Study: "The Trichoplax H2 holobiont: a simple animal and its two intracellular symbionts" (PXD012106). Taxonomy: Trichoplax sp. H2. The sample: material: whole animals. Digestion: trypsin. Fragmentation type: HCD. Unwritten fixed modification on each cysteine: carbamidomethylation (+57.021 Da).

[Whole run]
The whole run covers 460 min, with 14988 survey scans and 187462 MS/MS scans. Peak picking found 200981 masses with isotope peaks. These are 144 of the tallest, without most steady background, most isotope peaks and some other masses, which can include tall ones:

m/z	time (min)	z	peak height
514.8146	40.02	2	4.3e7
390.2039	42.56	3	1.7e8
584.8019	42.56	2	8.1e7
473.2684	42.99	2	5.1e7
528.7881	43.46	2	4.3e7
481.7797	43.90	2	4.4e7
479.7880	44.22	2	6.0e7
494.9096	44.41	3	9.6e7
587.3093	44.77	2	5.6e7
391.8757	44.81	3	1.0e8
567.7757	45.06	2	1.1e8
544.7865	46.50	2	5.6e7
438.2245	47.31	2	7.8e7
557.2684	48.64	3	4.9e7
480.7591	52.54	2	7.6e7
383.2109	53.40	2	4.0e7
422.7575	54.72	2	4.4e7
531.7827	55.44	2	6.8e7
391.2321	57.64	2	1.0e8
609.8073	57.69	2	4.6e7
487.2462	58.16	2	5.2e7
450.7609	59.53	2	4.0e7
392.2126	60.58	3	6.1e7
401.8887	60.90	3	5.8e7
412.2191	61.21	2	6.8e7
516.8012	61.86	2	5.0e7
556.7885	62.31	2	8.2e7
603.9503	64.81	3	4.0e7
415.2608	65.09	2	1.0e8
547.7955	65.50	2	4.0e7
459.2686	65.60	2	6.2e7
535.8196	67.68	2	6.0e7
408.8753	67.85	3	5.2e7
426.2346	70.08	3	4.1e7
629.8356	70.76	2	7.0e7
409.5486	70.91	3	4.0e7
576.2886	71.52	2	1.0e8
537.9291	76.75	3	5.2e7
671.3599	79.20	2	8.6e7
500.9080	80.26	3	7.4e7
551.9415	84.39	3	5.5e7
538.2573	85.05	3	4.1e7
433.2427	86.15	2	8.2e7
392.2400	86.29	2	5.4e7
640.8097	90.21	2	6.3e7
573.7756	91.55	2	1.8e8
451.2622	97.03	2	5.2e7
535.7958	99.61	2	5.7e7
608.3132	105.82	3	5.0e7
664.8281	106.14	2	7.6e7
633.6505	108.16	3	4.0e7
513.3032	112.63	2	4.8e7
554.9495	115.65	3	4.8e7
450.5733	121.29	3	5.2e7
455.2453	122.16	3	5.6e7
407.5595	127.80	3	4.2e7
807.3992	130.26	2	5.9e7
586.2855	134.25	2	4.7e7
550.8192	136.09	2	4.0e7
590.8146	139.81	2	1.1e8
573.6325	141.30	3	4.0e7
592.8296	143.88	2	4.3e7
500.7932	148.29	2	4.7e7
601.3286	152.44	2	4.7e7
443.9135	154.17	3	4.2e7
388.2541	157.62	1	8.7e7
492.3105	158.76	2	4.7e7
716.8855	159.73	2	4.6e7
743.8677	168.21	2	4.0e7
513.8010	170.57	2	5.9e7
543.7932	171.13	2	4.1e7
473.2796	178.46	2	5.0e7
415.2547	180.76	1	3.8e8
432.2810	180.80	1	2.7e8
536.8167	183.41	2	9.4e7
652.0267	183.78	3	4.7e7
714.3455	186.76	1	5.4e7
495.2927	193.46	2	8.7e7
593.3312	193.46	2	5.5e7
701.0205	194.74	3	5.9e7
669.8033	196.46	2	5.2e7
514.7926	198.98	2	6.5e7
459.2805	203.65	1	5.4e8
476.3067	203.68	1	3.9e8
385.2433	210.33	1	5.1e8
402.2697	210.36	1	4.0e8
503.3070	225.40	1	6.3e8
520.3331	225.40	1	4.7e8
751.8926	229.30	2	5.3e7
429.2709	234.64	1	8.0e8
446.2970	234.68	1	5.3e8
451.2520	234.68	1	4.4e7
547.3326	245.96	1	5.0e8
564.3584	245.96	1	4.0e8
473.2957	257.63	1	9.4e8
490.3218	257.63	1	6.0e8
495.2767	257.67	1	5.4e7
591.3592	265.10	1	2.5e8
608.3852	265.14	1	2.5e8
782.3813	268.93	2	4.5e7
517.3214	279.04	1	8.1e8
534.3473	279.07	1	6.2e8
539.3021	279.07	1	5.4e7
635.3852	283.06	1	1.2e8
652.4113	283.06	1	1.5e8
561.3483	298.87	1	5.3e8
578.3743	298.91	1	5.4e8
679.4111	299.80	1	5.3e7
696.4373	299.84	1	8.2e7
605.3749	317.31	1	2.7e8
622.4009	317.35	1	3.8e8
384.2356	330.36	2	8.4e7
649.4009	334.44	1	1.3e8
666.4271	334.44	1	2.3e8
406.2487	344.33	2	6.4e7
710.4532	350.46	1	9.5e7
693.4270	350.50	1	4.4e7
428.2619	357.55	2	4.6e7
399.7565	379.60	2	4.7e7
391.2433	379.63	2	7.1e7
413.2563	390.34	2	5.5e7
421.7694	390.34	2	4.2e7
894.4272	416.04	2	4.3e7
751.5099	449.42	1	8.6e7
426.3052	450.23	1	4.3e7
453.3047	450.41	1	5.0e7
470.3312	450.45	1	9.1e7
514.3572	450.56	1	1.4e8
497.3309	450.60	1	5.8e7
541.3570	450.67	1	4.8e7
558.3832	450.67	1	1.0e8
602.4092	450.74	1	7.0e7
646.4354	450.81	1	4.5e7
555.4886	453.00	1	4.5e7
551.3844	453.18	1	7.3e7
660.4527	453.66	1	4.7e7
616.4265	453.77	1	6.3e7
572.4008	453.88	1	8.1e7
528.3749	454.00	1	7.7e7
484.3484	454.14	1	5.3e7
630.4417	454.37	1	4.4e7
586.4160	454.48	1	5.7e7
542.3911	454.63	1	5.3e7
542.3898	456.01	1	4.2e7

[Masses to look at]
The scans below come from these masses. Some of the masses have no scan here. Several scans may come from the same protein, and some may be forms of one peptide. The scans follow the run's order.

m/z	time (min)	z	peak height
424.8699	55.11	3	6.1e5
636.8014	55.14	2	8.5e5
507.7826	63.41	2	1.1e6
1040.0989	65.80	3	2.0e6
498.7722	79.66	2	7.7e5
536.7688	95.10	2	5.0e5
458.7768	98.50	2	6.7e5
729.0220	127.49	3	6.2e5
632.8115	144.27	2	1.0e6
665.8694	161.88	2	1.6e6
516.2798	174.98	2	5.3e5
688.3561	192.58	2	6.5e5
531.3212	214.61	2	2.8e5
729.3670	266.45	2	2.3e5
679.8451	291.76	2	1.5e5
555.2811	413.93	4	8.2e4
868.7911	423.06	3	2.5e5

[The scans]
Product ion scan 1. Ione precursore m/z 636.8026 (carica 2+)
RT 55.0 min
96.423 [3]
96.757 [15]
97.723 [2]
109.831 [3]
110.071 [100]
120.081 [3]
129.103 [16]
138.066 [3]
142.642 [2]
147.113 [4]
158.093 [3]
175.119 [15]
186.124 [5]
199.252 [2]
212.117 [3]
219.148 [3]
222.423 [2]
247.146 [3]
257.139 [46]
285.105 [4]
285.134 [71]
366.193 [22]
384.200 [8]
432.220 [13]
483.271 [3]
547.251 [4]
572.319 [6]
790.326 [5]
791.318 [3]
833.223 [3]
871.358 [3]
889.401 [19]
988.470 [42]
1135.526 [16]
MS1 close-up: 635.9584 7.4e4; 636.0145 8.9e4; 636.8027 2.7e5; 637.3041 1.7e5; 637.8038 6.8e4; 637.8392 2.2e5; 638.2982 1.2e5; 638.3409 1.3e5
Fragment assignments: 175.12 is y1 +R; 432.22 is y3 +QE; 547.25 is y4 +D; 790.33 is y6 +NE; 889.40 is y7 +V; 988.47 is y8 +V; 1135.53 is y9 +F; 285.13 is b2 +HF; 384.20 is b3 +V; 483.27 is b4 +V; 158.09 is y1-NH3; 366.19 is b3-H2O; 257.14 is a2; 219.15 is internal FV-CO; 247.15 is internal FV; 110.07 is immonium H; 120.08 is immonium F
Likeliest peptide: HFVVNEDQER
Confidence: secure
Alternative assignments: none close

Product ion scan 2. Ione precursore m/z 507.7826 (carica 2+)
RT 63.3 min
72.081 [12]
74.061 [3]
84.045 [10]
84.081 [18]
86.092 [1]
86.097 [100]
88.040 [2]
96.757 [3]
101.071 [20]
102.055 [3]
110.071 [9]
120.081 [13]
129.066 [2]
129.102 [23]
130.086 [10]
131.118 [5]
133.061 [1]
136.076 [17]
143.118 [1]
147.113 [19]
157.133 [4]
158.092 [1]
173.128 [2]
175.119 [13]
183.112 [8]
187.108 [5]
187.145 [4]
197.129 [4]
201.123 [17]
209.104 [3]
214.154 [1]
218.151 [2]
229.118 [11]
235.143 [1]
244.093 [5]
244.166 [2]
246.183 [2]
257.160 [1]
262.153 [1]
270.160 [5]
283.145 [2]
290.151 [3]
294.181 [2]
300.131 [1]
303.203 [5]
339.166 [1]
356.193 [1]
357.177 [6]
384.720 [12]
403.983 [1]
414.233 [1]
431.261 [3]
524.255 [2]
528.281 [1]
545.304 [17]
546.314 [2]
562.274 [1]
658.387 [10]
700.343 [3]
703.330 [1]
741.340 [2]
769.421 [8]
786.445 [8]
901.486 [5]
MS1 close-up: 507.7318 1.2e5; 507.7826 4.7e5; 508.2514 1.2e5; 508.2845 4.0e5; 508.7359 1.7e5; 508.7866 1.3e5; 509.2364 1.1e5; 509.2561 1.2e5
Fragment assignments: 147.11 is y1 +K; 246.18 is y2 +V; 303.20 is y3 +G; 431.26 is y4 +Q; 545.30 is y5 +N; 658.39 is y6 +L; 786.45 is y7 +Q; 229.12 is b2 +LD; 357.18 is b3 +Q; 129.10 is y1-H2O; 130.09 is y1-NH3; 414.23 is y4-NH3; 528.28 is y5-NH3; 769.42 is y7-NH3; 339.17 is b3-H2O; 201.12 is a2; 244.09 is internal DQ; 300.13 is internal NQG; 356.19 is internal QLN; 72.08 is immonium V; 84.05 is immonium Q-NH3; 84.08 is immonium K-NH3; 86.10 is immonium L/I; 88.04 is immonium D; 101.07 is immonium Q
Likeliest peptide: LDQLNQGVK
Confidence: secure
Alternative assignments: none close

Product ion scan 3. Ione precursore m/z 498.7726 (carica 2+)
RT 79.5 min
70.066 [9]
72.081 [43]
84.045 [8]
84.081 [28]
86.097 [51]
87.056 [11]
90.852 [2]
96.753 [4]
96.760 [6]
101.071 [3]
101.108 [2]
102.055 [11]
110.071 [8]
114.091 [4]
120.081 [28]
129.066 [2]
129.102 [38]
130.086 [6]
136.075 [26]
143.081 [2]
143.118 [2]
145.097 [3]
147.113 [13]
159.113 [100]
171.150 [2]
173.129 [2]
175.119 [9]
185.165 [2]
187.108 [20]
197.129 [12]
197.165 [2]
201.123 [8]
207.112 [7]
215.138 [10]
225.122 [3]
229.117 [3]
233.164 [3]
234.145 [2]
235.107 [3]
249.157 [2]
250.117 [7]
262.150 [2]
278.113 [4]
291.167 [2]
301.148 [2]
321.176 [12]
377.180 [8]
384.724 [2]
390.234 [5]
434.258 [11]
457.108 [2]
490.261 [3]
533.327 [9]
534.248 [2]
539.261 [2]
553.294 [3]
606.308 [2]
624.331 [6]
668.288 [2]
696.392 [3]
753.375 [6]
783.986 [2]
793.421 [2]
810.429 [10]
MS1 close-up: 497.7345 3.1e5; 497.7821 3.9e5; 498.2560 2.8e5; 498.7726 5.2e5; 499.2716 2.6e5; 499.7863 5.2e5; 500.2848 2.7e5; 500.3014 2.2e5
Fragment assignments: 147.11 is y1 +K; 234.15 is y2 +S; 321.18 is y3 +S; 434.26 is y4 +I; 533.33 is y5 +V; 696.39 is y6 +Y; 810.43 is y7 +N; 187.11 is b2 +SV; 301.15 is b3 +N; 129.10 is y1-H2O; 130.09 is y1-NH3; 159.11 is a2; 490.26 is prec-NH3^2+; 173.13 is internal IS-CO; 201.12 is internal IS; 250.12 is internal NY-CO; 278.11 is internal NY; 377.18 is internal VNY; 72.08 is immonium V; 84.08 is immonium K-NH3; 86.10 is immonium L/I; 87.06 is immonium N; 101.11 is immonium K; 136.08 is immonium Y
Likeliest peptide: SVNYVISSK
Confidence: secure
Alternative assignments: none close

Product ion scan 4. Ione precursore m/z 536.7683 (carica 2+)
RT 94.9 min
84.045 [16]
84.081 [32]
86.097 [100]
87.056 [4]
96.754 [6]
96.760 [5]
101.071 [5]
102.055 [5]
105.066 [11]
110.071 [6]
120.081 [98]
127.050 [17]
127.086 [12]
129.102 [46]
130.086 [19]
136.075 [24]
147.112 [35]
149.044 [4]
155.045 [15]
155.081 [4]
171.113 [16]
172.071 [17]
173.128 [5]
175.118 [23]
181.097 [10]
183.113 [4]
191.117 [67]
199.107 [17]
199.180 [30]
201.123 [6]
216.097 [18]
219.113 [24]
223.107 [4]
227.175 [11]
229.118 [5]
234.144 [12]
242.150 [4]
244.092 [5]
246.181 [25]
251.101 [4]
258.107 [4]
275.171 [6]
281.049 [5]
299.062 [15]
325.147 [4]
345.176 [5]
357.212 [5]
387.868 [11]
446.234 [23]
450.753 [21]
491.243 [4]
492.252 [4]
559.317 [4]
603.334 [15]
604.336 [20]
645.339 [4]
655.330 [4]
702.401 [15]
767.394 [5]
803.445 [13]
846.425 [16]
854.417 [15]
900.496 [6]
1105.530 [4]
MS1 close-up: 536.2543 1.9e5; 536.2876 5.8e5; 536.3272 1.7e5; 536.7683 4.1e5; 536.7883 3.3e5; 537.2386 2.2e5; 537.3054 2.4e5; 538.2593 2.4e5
Fragment assignments: 147.11 is y1 +K; 234.14 is y2 +S; 491.24 is y4 +QE; 604.34 is y5 +I; 767.39 is y6 +Y; 854.42 is y7 +S; 219.11 is b2 +AF; 129.10 is y1-H2O; 130.09 is y1-NH3; 345.18 is y3-H2O; 492.25 is y8-H2O^2+; 191.12 is a2; 223.11 is internal SY-CO; 242.15 is internal IQ; 251.10 is internal SY; 258.11 is internal QE; 84.05 is immonium E-H2O; 84.08 is immonium K-NH3; 86.10 is immonium L/I; 101.07 is immonium Q; 102.06 is immonium E; 120.08 is immonium F; 136.08 is immonium Y
Likeliest peptide: AFSYIQESK
Confidence: secure
Alternative assignments: none close
Further peaks fit a co-eluting peptide: GNPTVEVEVK, 2+, precursor 536.29. Ions: 172.07 is b2; 246.18 is y2; 603.33 is y5; 702.40 is y6; 803.45 is y7; 900.50 is y8

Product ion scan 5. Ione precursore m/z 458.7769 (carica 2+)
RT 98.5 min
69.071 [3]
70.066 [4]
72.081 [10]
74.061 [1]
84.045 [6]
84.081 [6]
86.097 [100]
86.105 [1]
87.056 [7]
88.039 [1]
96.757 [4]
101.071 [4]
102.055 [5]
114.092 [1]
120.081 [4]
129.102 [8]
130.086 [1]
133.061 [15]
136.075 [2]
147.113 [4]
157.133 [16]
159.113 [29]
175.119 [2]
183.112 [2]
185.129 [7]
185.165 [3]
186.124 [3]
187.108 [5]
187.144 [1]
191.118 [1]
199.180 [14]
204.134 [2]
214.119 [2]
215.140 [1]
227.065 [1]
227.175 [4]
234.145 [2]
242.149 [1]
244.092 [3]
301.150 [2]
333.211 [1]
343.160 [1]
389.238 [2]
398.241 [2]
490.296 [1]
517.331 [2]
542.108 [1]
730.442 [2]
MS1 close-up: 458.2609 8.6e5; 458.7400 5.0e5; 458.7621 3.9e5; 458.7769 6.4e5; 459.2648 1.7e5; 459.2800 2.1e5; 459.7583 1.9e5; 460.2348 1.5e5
Fragment assignments: 147.11 is y1 +K; 234.15 is y2 +S; 333.21 is y3 +V; 517.33 is y5 +AL; 730.44 is y7 +NV; 187.11 is b2 +SV; 301.15 is b3 +N; 129.10 is y1-H2O; 130.09 is y1-NH3; 215.14 is y4-NH3^2+; 159.11 is a2; 157.13 is internal AL-CO; 185.13 is internal AL; 186.12 is internal VN-CO; 214.12 is internal VN; 398.24 is internal NVAL; 72.08 is immonium V; 84.08 is immonium K-NH3; 86.10 is immonium L/I; 87.06 is immonium N
Likeliest peptide: SVNVALVSK
Confidence: secure
Alternative assignments: none close

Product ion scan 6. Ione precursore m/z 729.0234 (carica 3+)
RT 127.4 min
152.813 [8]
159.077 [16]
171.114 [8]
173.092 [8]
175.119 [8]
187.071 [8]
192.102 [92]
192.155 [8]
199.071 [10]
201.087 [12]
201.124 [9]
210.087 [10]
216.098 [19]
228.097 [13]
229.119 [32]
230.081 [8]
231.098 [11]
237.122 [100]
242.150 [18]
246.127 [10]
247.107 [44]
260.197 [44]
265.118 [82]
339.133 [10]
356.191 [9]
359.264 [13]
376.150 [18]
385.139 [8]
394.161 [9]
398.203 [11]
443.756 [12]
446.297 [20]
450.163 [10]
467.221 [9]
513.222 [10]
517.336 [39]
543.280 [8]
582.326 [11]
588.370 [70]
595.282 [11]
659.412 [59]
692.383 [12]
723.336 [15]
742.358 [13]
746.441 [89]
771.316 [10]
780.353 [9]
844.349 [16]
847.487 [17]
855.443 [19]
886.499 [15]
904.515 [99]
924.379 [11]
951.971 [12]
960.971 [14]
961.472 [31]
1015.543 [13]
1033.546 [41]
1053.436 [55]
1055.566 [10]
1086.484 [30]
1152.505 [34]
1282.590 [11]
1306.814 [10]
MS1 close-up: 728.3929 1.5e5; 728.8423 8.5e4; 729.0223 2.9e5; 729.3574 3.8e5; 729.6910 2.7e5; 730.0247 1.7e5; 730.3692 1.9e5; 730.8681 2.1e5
Fragment assignments: 260.20 is y2 +IK; 359.26 is y3 +V; 446.30 is y4 +S; 517.34 is y5 +A; 588.37 is y6 +A; 659.41 is y7 +A; 746.44 is y8 +S; 847.49 is y9 +T; 904.52 is y10 +G; 1033.55 is y11 +E; 960.97 is y19^2+; 265.12 is b2 +YT; 394.16 is b3 +E; 1053.44 is b9; 1152.51 is b10 +V; 886.50 is y10-H2O; 443.76 is y10-H2O^2+; 1015.54 is y11-H2O; 951.97 is y19-H2O^2+; 247.11 is b2-H2O; 376.15 is b3-H2O; 237.12 is a2; 723.34 is prec-NH3^3+; 159.08 is internal GT; 187.07 is internal AD; 201.12 is internal EV-CO; 229.12 is internal EV; 231.10 is internal TE; 961.47 is y19^2+ isotope
Likeliest peptide: YTEESKADEVEGTSAAASVIK
Confidence: secure
Alternative assignments: none close

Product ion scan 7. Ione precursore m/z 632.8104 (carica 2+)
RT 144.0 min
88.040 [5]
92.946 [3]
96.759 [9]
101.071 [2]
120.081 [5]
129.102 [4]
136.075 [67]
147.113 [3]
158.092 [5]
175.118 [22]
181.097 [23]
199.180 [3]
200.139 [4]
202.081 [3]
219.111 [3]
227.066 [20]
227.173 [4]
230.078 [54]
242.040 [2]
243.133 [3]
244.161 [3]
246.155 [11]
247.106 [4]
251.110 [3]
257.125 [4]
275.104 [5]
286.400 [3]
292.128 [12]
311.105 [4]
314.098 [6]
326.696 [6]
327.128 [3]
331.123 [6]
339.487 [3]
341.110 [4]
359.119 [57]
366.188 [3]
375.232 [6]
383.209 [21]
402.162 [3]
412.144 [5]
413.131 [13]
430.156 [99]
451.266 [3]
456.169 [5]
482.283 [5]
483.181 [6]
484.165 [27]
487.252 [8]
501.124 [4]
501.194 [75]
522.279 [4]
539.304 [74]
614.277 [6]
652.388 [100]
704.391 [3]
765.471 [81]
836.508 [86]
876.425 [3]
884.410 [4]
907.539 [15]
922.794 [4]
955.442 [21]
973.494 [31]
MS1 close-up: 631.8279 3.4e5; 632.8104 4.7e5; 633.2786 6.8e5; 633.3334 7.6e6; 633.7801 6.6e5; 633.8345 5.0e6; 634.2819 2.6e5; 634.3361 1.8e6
Fragment assignments: 175.12 is y1 +R; 375.23 is y3 +SI; 704.39 is y6 +TLD; 876.43 is y8 +GD; 973.49 is y9 +P; 487.25 is y9^2+; 292.13 is b2 +YQ; 158.09 is y1-NH3; 275.10 is b2-NH3; 88.04 is immonium D; 101.07 is immonium Q; 136.08 is immonium Y
Likeliest peptide: YQPGDTLDSIR
Confidence: probable
Alternative assignments: none close

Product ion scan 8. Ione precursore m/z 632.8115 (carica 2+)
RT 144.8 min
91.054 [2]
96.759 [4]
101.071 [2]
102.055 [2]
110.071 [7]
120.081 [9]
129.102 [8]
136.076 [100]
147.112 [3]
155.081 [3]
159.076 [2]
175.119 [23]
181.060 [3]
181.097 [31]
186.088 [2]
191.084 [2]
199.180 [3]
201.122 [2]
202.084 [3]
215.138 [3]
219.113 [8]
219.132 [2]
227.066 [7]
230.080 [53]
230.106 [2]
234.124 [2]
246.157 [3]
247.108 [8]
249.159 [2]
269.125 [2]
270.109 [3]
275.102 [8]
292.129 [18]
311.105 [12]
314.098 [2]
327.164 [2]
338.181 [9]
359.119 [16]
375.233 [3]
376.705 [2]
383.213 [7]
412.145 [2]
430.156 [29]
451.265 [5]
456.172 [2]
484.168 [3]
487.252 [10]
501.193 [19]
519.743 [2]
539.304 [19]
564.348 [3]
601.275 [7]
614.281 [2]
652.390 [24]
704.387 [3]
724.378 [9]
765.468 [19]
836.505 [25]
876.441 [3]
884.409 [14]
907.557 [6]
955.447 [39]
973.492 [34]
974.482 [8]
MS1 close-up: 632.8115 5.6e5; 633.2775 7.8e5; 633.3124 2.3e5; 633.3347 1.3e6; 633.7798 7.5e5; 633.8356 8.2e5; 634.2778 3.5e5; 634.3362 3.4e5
The same precursor as scan 7. Recurring here: scan 7's b2, y1, y3, y6, y8, y9 and y9^2+.
Fragment assignments: 175.12 is y1 +R; 375.23 is y3 +SI; 704.39 is y6 +TLD; 876.44 is y8 +GD; 973.49 is y9 +P; 487.25 is y9^2+; 292.13 is b2 +YQ; 275.10 is b2-NH3; 270.11 is internal PGD; 101.07 is immonium Q; 136.08 is immonium Y
Likeliest peptide: YQPGDTLDSIR
Confidence: secure
Alternative assignments: none close
Further peaks fit a co-eluting peptide: YM[Oxidation]ACCLLYR, 2+, precursor 633.28. Ions: 311.11 is b2; 338.18 is y2; 451.27 is y3; 564.35 is y4; 724.38 is y5; 884.41 is y6; 955.45 is y7

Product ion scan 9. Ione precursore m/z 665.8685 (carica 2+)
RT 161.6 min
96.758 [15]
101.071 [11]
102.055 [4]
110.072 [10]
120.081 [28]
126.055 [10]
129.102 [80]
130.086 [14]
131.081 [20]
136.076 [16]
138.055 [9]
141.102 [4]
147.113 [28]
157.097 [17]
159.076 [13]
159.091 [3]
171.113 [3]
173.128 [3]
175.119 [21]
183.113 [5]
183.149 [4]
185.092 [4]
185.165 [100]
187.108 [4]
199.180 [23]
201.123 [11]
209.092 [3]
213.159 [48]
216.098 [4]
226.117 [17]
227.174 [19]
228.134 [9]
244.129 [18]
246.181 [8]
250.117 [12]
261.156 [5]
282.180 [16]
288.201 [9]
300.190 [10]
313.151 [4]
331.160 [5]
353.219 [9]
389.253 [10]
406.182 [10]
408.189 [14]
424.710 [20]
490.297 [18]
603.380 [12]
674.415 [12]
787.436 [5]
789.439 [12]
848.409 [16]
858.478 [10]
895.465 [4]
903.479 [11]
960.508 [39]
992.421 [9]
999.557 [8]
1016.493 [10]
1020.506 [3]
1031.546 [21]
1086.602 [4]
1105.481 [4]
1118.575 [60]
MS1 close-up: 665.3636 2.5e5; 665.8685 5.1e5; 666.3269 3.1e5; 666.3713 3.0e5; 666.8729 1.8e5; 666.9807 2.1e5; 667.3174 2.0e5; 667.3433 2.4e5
Fragment assignments: 175.12 is y1 +R; 288.20 is y2 +L; 389.25 is y3 +T; 490.30 is y4 +T; 603.38 is y5 +L; 674.42 is y6 +A; 789.44 is y7 +D; 903.48 is y8 +N; 960.51 is y9 +G; 1031.55 is y10 +A; 1118.58 is y11 +S; 213.16 is b2 +VL; 300.19 is b3 +S; 282.18 is b3-H2O; 353.22 is b4-H2O; 185.17 is a2; 131.08 is internal SA-CO; 159.08 is internal SA; 173.13 is internal LS-CO; 183.11 is internal LS-H2O; 201.12 is internal LS; 216.10 is internal SAG
Likeliest peptide: VLSAGNDALTTLR
Confidence: secure
Alternative assignments: none close

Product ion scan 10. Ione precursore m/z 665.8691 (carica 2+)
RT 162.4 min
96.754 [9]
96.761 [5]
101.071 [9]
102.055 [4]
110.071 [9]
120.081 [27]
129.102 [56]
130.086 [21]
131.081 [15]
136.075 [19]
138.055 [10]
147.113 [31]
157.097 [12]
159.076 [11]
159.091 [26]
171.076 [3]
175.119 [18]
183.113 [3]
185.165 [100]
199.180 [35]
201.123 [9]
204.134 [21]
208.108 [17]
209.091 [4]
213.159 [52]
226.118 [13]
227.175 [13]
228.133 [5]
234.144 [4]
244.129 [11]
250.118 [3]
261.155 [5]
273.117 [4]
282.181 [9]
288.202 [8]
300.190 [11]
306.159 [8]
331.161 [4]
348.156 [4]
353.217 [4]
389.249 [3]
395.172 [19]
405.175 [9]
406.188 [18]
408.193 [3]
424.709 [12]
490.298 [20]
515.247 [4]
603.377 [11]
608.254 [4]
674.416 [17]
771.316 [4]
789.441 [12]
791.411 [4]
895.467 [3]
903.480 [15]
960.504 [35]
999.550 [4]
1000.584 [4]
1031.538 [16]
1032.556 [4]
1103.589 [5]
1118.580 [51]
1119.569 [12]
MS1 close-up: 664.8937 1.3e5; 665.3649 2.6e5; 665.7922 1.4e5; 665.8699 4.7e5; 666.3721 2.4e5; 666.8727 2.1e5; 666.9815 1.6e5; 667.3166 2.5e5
The same precursor as scan 9. Recurring here: that scan's y4, y5, y6, y7, y8, y9, y10 and y11.
Fragment assignments: 175.12 is y1 +R; 288.20 is y2 +L; 389.25 is y3 +T; 490.30 is y4 +T; 603.38 is y5 +L; 674.42 is y6 +A; 789.44 is y7 +D; 903.48 is y8 +N; 960.50 is y9 +G; 1031.54 is y10 +A; 1118.58 is y11 +S; 213.16 is b2 +VL; 300.19 is b3 +S; 282.18 is b3-H2O; 353.22 is b4-H2O; 185.17 is a2; 131.08 is internal SA-CO; 159.08 is internal SA; 183.11 is internal LS-H2O; 201.12 is internal LS
Likeliest peptide: VLSAGNDALTTLR
Confidence: secure
Alternative assignments: none close

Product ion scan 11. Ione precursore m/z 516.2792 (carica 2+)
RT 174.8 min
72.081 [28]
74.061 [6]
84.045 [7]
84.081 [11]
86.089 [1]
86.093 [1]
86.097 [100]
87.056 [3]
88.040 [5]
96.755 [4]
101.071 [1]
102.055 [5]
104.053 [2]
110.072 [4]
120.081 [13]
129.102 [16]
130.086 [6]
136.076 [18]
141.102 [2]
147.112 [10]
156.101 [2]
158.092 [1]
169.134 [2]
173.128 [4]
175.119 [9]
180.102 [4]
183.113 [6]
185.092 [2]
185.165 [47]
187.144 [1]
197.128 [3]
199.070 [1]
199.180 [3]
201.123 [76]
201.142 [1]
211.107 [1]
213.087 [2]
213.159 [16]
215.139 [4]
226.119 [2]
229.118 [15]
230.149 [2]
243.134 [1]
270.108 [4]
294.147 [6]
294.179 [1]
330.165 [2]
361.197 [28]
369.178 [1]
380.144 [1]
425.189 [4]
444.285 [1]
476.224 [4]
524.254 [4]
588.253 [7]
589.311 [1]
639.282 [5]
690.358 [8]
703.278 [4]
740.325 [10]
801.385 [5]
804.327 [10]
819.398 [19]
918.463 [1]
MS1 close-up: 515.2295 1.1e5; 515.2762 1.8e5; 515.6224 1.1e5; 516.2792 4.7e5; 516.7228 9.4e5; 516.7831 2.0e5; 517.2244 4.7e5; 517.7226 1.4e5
Fragment assignments: 175.12 is y1 +R; 361.20 is y2 +W; 476.22 is y3 +D; 589.31 is y4 +L; 690.36 is y5 +T; 819.40 is y6 +E; 918.46 is y7 +V; 213.16 is b2 +LV; 158.09 is y1-NH3; 801.39 is y6-H2O; 185.17 is a2; 187.14 is internal TL-CO; 197.13 is internal TL-H2O; 215.14 is internal TL; 72.08 is immonium V; 74.06 is immonium T; 84.05 is immonium E-H2O; 86.10 is immonium L/I; 88.04 is immonium D; 102.06 is immonium E
Likeliest peptide: LVETLDWR
Confidence: secure
Alternative assignments: none close
Further peaks fit a co-eluting peptide: DLTDYMM[Oxidation]K, 2+, precursor 516.72. Ions: 147.11 is y1; 229.12 is b2; 294.15 is y2; 330.17 is b3; 425.19 is y3; 588.25 is y4; 703.28 is y5; 804.33 is y6

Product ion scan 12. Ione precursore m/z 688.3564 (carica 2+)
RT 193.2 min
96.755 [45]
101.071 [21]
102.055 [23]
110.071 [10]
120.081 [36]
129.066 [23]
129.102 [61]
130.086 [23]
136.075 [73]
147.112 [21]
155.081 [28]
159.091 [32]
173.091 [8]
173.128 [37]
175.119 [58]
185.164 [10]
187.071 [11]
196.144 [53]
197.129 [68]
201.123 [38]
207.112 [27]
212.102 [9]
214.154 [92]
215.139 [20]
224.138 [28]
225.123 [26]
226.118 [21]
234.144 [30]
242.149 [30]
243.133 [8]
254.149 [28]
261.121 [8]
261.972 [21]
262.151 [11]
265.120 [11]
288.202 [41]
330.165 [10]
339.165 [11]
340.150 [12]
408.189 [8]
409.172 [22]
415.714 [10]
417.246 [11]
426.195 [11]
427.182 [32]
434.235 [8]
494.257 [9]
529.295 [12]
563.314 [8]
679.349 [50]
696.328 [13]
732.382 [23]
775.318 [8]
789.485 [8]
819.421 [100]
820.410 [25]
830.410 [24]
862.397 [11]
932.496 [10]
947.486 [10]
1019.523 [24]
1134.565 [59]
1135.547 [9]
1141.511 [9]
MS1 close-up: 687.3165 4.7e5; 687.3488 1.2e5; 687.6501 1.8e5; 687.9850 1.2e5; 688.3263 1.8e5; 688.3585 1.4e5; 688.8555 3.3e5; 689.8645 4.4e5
Fragment assignments: 175.12 is y1 +R; 288.20 is y2 +I; 417.25 is y3 +E; 732.38 is y6 +SLD; 819.42 is y7 +S; 932.50 is y8 +I; 1019.52 is y9 +S; 1134.57 is y10 +D; 242.15 is b2 +QI; 224.14 is b2-H2O; 225.12 is b2-NH3; 339.17 is b3-H2O; 340.15 is b3-NH3; 426.20 is b4-H2O; 427.18 is b4-NH3; 101.07 is a1; 214.15 is a2; 679.35 is prec-H2O^2+; 102.06 is immonium E
Likeliest peptide: QIDSISSLDEIR
Confidence: secure
Alternative assignments: none close

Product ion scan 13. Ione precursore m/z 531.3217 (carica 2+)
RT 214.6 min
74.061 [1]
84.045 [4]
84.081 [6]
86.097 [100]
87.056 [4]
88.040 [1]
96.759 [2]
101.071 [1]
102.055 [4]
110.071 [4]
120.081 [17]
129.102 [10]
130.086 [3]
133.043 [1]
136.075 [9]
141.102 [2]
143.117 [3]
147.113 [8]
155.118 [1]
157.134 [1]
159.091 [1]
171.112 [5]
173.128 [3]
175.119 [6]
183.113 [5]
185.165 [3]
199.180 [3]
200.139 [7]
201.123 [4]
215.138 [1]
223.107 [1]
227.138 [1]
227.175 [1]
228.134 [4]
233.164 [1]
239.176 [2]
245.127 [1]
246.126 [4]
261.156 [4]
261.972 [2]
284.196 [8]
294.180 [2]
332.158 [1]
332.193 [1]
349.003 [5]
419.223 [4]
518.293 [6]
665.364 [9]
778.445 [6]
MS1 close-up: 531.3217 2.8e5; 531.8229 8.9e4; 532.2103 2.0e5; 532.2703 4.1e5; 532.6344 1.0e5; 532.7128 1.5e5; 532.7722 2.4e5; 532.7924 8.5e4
Fragment assignments: 147.11 is y1 +K; 261.16 is y2 +N; 332.19 is y3 +A; 419.22 is y4 +S; 518.29 is y5 +V; 665.36 is y6 +F; 778.45 is y7 +L; 171.11 is b2 +LG; 284.20 is b3 +I; 129.10 is y1-H2O; 130.09 is y1-NH3; 143.12 is a2; 199.18 is internal IL-CO; 227.18 is internal IL; 84.08 is immonium K-NH3; 86.10 is immonium L/I; 87.06 is immonium N; 120.08 is immonium F
Likeliest peptide: LGILFVSANK
Confidence: secure
Alternative assignments: none close

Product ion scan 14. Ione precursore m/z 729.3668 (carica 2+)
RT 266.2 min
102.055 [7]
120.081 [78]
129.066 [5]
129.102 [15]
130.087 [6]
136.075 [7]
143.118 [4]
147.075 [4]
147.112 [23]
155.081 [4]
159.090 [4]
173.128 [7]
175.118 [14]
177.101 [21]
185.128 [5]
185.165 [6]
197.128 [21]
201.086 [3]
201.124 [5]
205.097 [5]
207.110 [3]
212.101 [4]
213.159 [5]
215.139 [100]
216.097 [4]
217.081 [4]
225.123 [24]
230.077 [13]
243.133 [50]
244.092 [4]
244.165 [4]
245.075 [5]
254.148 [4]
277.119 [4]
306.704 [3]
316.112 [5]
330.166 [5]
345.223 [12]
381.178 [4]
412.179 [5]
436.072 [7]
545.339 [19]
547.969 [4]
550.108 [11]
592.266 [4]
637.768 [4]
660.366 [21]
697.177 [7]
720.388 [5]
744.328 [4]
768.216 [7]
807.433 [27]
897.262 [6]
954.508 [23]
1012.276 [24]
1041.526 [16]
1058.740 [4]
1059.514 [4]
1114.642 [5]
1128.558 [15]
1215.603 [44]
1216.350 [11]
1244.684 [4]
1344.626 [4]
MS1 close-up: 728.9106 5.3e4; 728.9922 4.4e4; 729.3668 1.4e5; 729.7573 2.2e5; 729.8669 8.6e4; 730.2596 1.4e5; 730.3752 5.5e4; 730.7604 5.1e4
Fragment assignments: 175.12 is y1 +R; 345.22 is y3 +GI; 545.34 is y5 +SI; 660.37 is y6 +D; 807.43 is y7 +F; 954.51 is y8 +F; 1041.53 is y9 +S; 1128.56 is y10 +S; 1215.60 is y11 +S; 1344.63 is y12 +E; 243.13 is b2 +LE; 330.17 is b3 +S; 225.12 is b2-H2O; 215.14 is a2; 173.13 is internal SI-CO; 201.12 is internal SI; 217.08 is internal ES; 102.06 is immonium E; 120.08 is immonium F
Likeliest peptide: LESSSFFDSIGIR
Confidence: secure
Alternative assignments: none close

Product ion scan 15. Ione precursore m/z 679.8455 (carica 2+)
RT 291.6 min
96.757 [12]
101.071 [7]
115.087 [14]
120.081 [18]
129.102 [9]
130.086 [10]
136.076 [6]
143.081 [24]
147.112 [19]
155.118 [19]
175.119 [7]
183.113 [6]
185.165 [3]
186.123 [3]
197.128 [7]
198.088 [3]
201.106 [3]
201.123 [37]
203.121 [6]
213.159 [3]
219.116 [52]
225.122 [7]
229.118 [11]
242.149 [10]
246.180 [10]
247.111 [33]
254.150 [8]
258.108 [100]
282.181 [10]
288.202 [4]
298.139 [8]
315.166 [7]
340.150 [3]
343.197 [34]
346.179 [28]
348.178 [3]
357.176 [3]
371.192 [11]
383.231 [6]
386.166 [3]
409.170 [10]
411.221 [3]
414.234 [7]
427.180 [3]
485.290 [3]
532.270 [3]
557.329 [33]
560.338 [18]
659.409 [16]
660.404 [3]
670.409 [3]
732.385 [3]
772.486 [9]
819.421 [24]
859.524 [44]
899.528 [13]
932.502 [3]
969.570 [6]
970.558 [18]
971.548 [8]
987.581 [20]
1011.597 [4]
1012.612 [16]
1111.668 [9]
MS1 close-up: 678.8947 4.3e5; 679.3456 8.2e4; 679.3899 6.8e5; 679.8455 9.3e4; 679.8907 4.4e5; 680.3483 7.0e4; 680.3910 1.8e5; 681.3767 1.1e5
Relative to scan 12, this peptide measures about 17.02 Da lighter. Shared peaks include that scan's y1, y2, y6, y7 and y8. Shifted by that mass: scan 12's b2 to 225.12.
Fragment assignments: 175.12 is y1 +R; 288.20 is y2 +I; 532.27 is y4 +DE; 732.39 is y6 +SL; 819.42 is y7 +S; 932.50 is y8 +I; 225.12 is b2 +[Gln->pyro-Glu]-QI; 340.15 is b3 +D; 427.18 is b4 +S; 409.17 is b4-H2O; 197.13 is a2; 101.07 is immonium Q
Likeliest peptide: [Gln->pyro-Glu]-QIDSISSLDEIR
Confidence: probable
Alternative assignments: none close
Further peaks fit a co-eluting peptide: AADIQSLVSNLVK, 2+, precursor 679.39. Ions: 143.08 is b2; 147.11 is y1; 246.18 is y2; 258.11 is b3; 371.19 is b4; 560.34 is y5; 659.41 is y6; 772.49 is y7; 859.52 is y8; 987.58 is y9

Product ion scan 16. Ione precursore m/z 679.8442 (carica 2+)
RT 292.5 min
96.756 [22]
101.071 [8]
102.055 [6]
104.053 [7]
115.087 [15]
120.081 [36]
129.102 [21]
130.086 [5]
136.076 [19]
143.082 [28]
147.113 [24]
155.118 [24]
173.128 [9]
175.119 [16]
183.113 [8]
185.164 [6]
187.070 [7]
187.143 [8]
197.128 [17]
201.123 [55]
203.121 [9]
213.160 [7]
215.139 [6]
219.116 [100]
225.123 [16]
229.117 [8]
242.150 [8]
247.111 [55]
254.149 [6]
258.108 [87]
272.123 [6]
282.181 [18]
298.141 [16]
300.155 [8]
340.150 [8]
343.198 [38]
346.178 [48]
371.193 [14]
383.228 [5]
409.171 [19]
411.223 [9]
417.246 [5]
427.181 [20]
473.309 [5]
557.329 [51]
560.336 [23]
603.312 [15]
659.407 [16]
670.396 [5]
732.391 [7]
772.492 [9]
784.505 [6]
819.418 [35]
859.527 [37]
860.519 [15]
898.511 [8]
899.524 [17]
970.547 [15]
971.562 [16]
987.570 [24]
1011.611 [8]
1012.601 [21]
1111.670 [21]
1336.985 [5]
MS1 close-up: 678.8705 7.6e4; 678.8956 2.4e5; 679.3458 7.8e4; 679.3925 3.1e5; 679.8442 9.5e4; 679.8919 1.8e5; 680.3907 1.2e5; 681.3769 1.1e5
Same precursor as scan 15. The peaks in common include scan 15's b2, b3, b4, y1, y6 and y7.
Fragment assignments: 175.12 is y1 +R; 417.25 is y3 +EI; 732.39 is y6 +SLD; 819.42 is y7 +S; 225.12 is b2 +[Gln->pyro-Glu]-QI; 340.15 is b3 +D; 427.18 is b4 +S; 409.17 is b4-H2O; 197.13 is a2; 101.07 is immonium Q; 102.06 is immonium E
Likeliest peptide: [Gln->pyro-Glu]-QIDSISSLDEIR
Confidence: probable
Alternative assignments: none close
Further peaks fit a co-eluting peptide: AADIQSLVSNLVK, 2+, precursor 679.39. Ions: 143.08 is b2; 147.11 is y1; 258.11 is b3; 371.19 is b4; 473.31 is y4; 560.34 is y5; 659.41 is y6; 772.49 is y7; 859.53 is y8

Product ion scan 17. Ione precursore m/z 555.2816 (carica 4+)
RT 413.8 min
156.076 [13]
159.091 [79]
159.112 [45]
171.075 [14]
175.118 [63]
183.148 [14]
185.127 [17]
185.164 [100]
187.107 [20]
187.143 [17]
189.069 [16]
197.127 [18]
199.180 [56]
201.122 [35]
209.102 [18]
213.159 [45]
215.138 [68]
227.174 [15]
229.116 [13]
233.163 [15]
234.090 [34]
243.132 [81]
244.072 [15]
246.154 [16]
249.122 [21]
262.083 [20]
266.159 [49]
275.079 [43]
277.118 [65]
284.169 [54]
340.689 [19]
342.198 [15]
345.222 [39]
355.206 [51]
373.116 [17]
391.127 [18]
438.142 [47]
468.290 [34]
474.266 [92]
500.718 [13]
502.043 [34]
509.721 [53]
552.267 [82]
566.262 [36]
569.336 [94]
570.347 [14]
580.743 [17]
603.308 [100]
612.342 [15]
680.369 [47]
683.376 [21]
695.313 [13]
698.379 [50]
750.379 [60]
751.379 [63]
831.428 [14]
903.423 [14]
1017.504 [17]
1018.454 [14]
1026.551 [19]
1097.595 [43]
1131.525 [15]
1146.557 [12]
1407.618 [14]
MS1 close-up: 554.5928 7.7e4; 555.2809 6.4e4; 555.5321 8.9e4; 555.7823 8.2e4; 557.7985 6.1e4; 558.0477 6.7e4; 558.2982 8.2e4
Fragment assignments: 284.17 is y2 +HK; 355.21 is y3 +A; 468.29 is y4 +L; 569.34 is y5 +T; 698.38 is y6 +E; 262.08 is b2 +CT; 391.13 is b3 +E; 509.72 is b8^2+; 1131.53 is b9 +I; 566.26 is b9^2+; 1407.62 is b11 +FE; 266.16 is y2-H2O; 680.37 is y6-H2O; 340.69 is y6-H2O^2+; 244.07 is b2-H2O; 373.12 is b3-H2O; 500.72 is b8-H2O^2+; 695.31 is b11-H2O^2+; 234.09 is a2; 159.09 is immonium W
Likeliest peptide: CTEWGLRDIFELETLAHK
Confidence: secure
Alternative assignments: none close

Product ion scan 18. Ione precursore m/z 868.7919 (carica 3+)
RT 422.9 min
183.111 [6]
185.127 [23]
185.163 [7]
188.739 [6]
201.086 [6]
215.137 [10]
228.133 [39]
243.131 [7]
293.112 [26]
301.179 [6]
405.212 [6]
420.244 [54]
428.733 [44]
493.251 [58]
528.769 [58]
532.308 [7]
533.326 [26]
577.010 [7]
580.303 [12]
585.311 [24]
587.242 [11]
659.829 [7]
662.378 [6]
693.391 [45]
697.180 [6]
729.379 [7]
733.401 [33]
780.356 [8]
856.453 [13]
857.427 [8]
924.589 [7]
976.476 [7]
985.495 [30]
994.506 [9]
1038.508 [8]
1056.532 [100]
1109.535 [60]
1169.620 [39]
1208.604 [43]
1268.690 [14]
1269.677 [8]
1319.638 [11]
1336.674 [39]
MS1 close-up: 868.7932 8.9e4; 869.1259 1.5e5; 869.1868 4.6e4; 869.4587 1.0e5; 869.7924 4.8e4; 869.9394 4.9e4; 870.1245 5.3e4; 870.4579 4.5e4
Fragment assignments: 420.24 is y4; 533.33 is y5 +I; 662.38 is y6 +E; 733.40 is y7 +A; 994.51 is y9 +NF; 1109.54 is y10 +D; 1208.60 is y11 +V; 1336.67 is y12 +Q; 580.30 is b5; 693.39 is b6 +L; 856.45 is b7 +Y; 428.73 is b7^2+; 985.50 is b8 +E; 493.25 is b8^2+; 1056.53 is b9 +A; 528.77 is b9^2+; 1169.62 is b10 +L; 585.31 is b10^2+; 1268.69 is b11 +V; 1319.64 is y12-NH3; 659.83 is y12-H2O^2+; 1038.51 is b9-H2O; 185.13 is internal AL; 201.09 is internal EA; 215.14 is internal IE-CO; 228.13 is internal VQ; 243.13 is internal IE; 293.11 is internal YE
Likeliest peptide: HSLIELYEALVQVDNFAEISSVK
Confidence: secure
Alternative assignments: none close

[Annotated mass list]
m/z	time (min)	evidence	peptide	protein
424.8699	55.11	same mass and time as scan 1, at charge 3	HFVVNEDQER	UDP-glucose:glycoprotein glucosyltransferase 1 (B3RM47)
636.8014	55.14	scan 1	HFVVNEDQER	UDP-glucose:glycoprotein glucosyltransferase 1 (B3RM47)
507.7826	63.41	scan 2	LDQLNQGVK	UDP-glucose:glycoprotein glucosyltransferase 1 (B3RM47)
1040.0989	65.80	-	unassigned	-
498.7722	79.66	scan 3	SVNYVISSK	UDP-glucose:glycoprotein glucosyltransferase 1 (B3RM47)
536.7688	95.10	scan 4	AFSYIQESK	UDP-glucose:glycoprotein glucosyltransferase 1 (B3RM47)
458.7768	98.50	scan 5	SVNVALVSK	UDP-glucose:glycoprotein glucosyltransferase 1 (B3RM47)
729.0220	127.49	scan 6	YTEESKADEVEGTSAAASVIK	UDP-glucose:glycoprotein glucosyltransferase 1 (B3RM47)
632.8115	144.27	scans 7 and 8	YQPGDTLDSIR	UDP-glucose:glycoprotein glucosyltransferase 1 (B3RM47)
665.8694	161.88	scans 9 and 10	VLSAGNDALTTLR	UDP-glucose:glycoprotein glucosyltransferase 1 (B3RM47)
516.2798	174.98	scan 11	LVETLDWR	UDP-glucose:glycoprotein glucosyltransferase 1 (B3RM47)
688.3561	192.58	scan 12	QIDSISSLDEIR	UDP-glucose:glycoprotein glucosyltransferase 1 (B3RM47)
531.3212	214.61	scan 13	LGILFVSANK	UDP-glucose:glycoprotein glucosyltransferase 1 (B3RM47)
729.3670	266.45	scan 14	LESSSFFDSIGIR	UDP-glucose:glycoprotein glucosyltransferase 1 (B3RM47)
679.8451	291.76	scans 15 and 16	[Gln->pyro-Glu]-QIDSISSLDEIR	UDP-glucose:glycoprotein glucosyltransferase 1 (B3RM47)
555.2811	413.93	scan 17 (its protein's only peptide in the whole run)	CTEWGLRDIFELETLAHK	Methyltransferase type 12 domain-containing protein (B3RN34) (rests on one peptide)
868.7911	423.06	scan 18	HSLIELYEALVQVDNFAEISSVK	UDP-glucose:glycoprotein glucosyltransferase 1 (B3RM47)

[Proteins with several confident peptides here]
- Scans 1, 2, 3, 4, 5, 6, 7, 8, 9, 10, 11, 12, 13, 14, 15, 16 and 18: 13 peptides of UDP-glucose:glycoprotein glucosyltransferase 1 (TRIADDRAFT_52234, B3RM47, Trichoplax adhaerens). These scans cover residues 31-39, 213-222, 318-330, 512-521, 538-546, 597-609, 689-718, 775-797, 807-818, 885-892, 905-915 and 1069-1077 of its 1504 residues.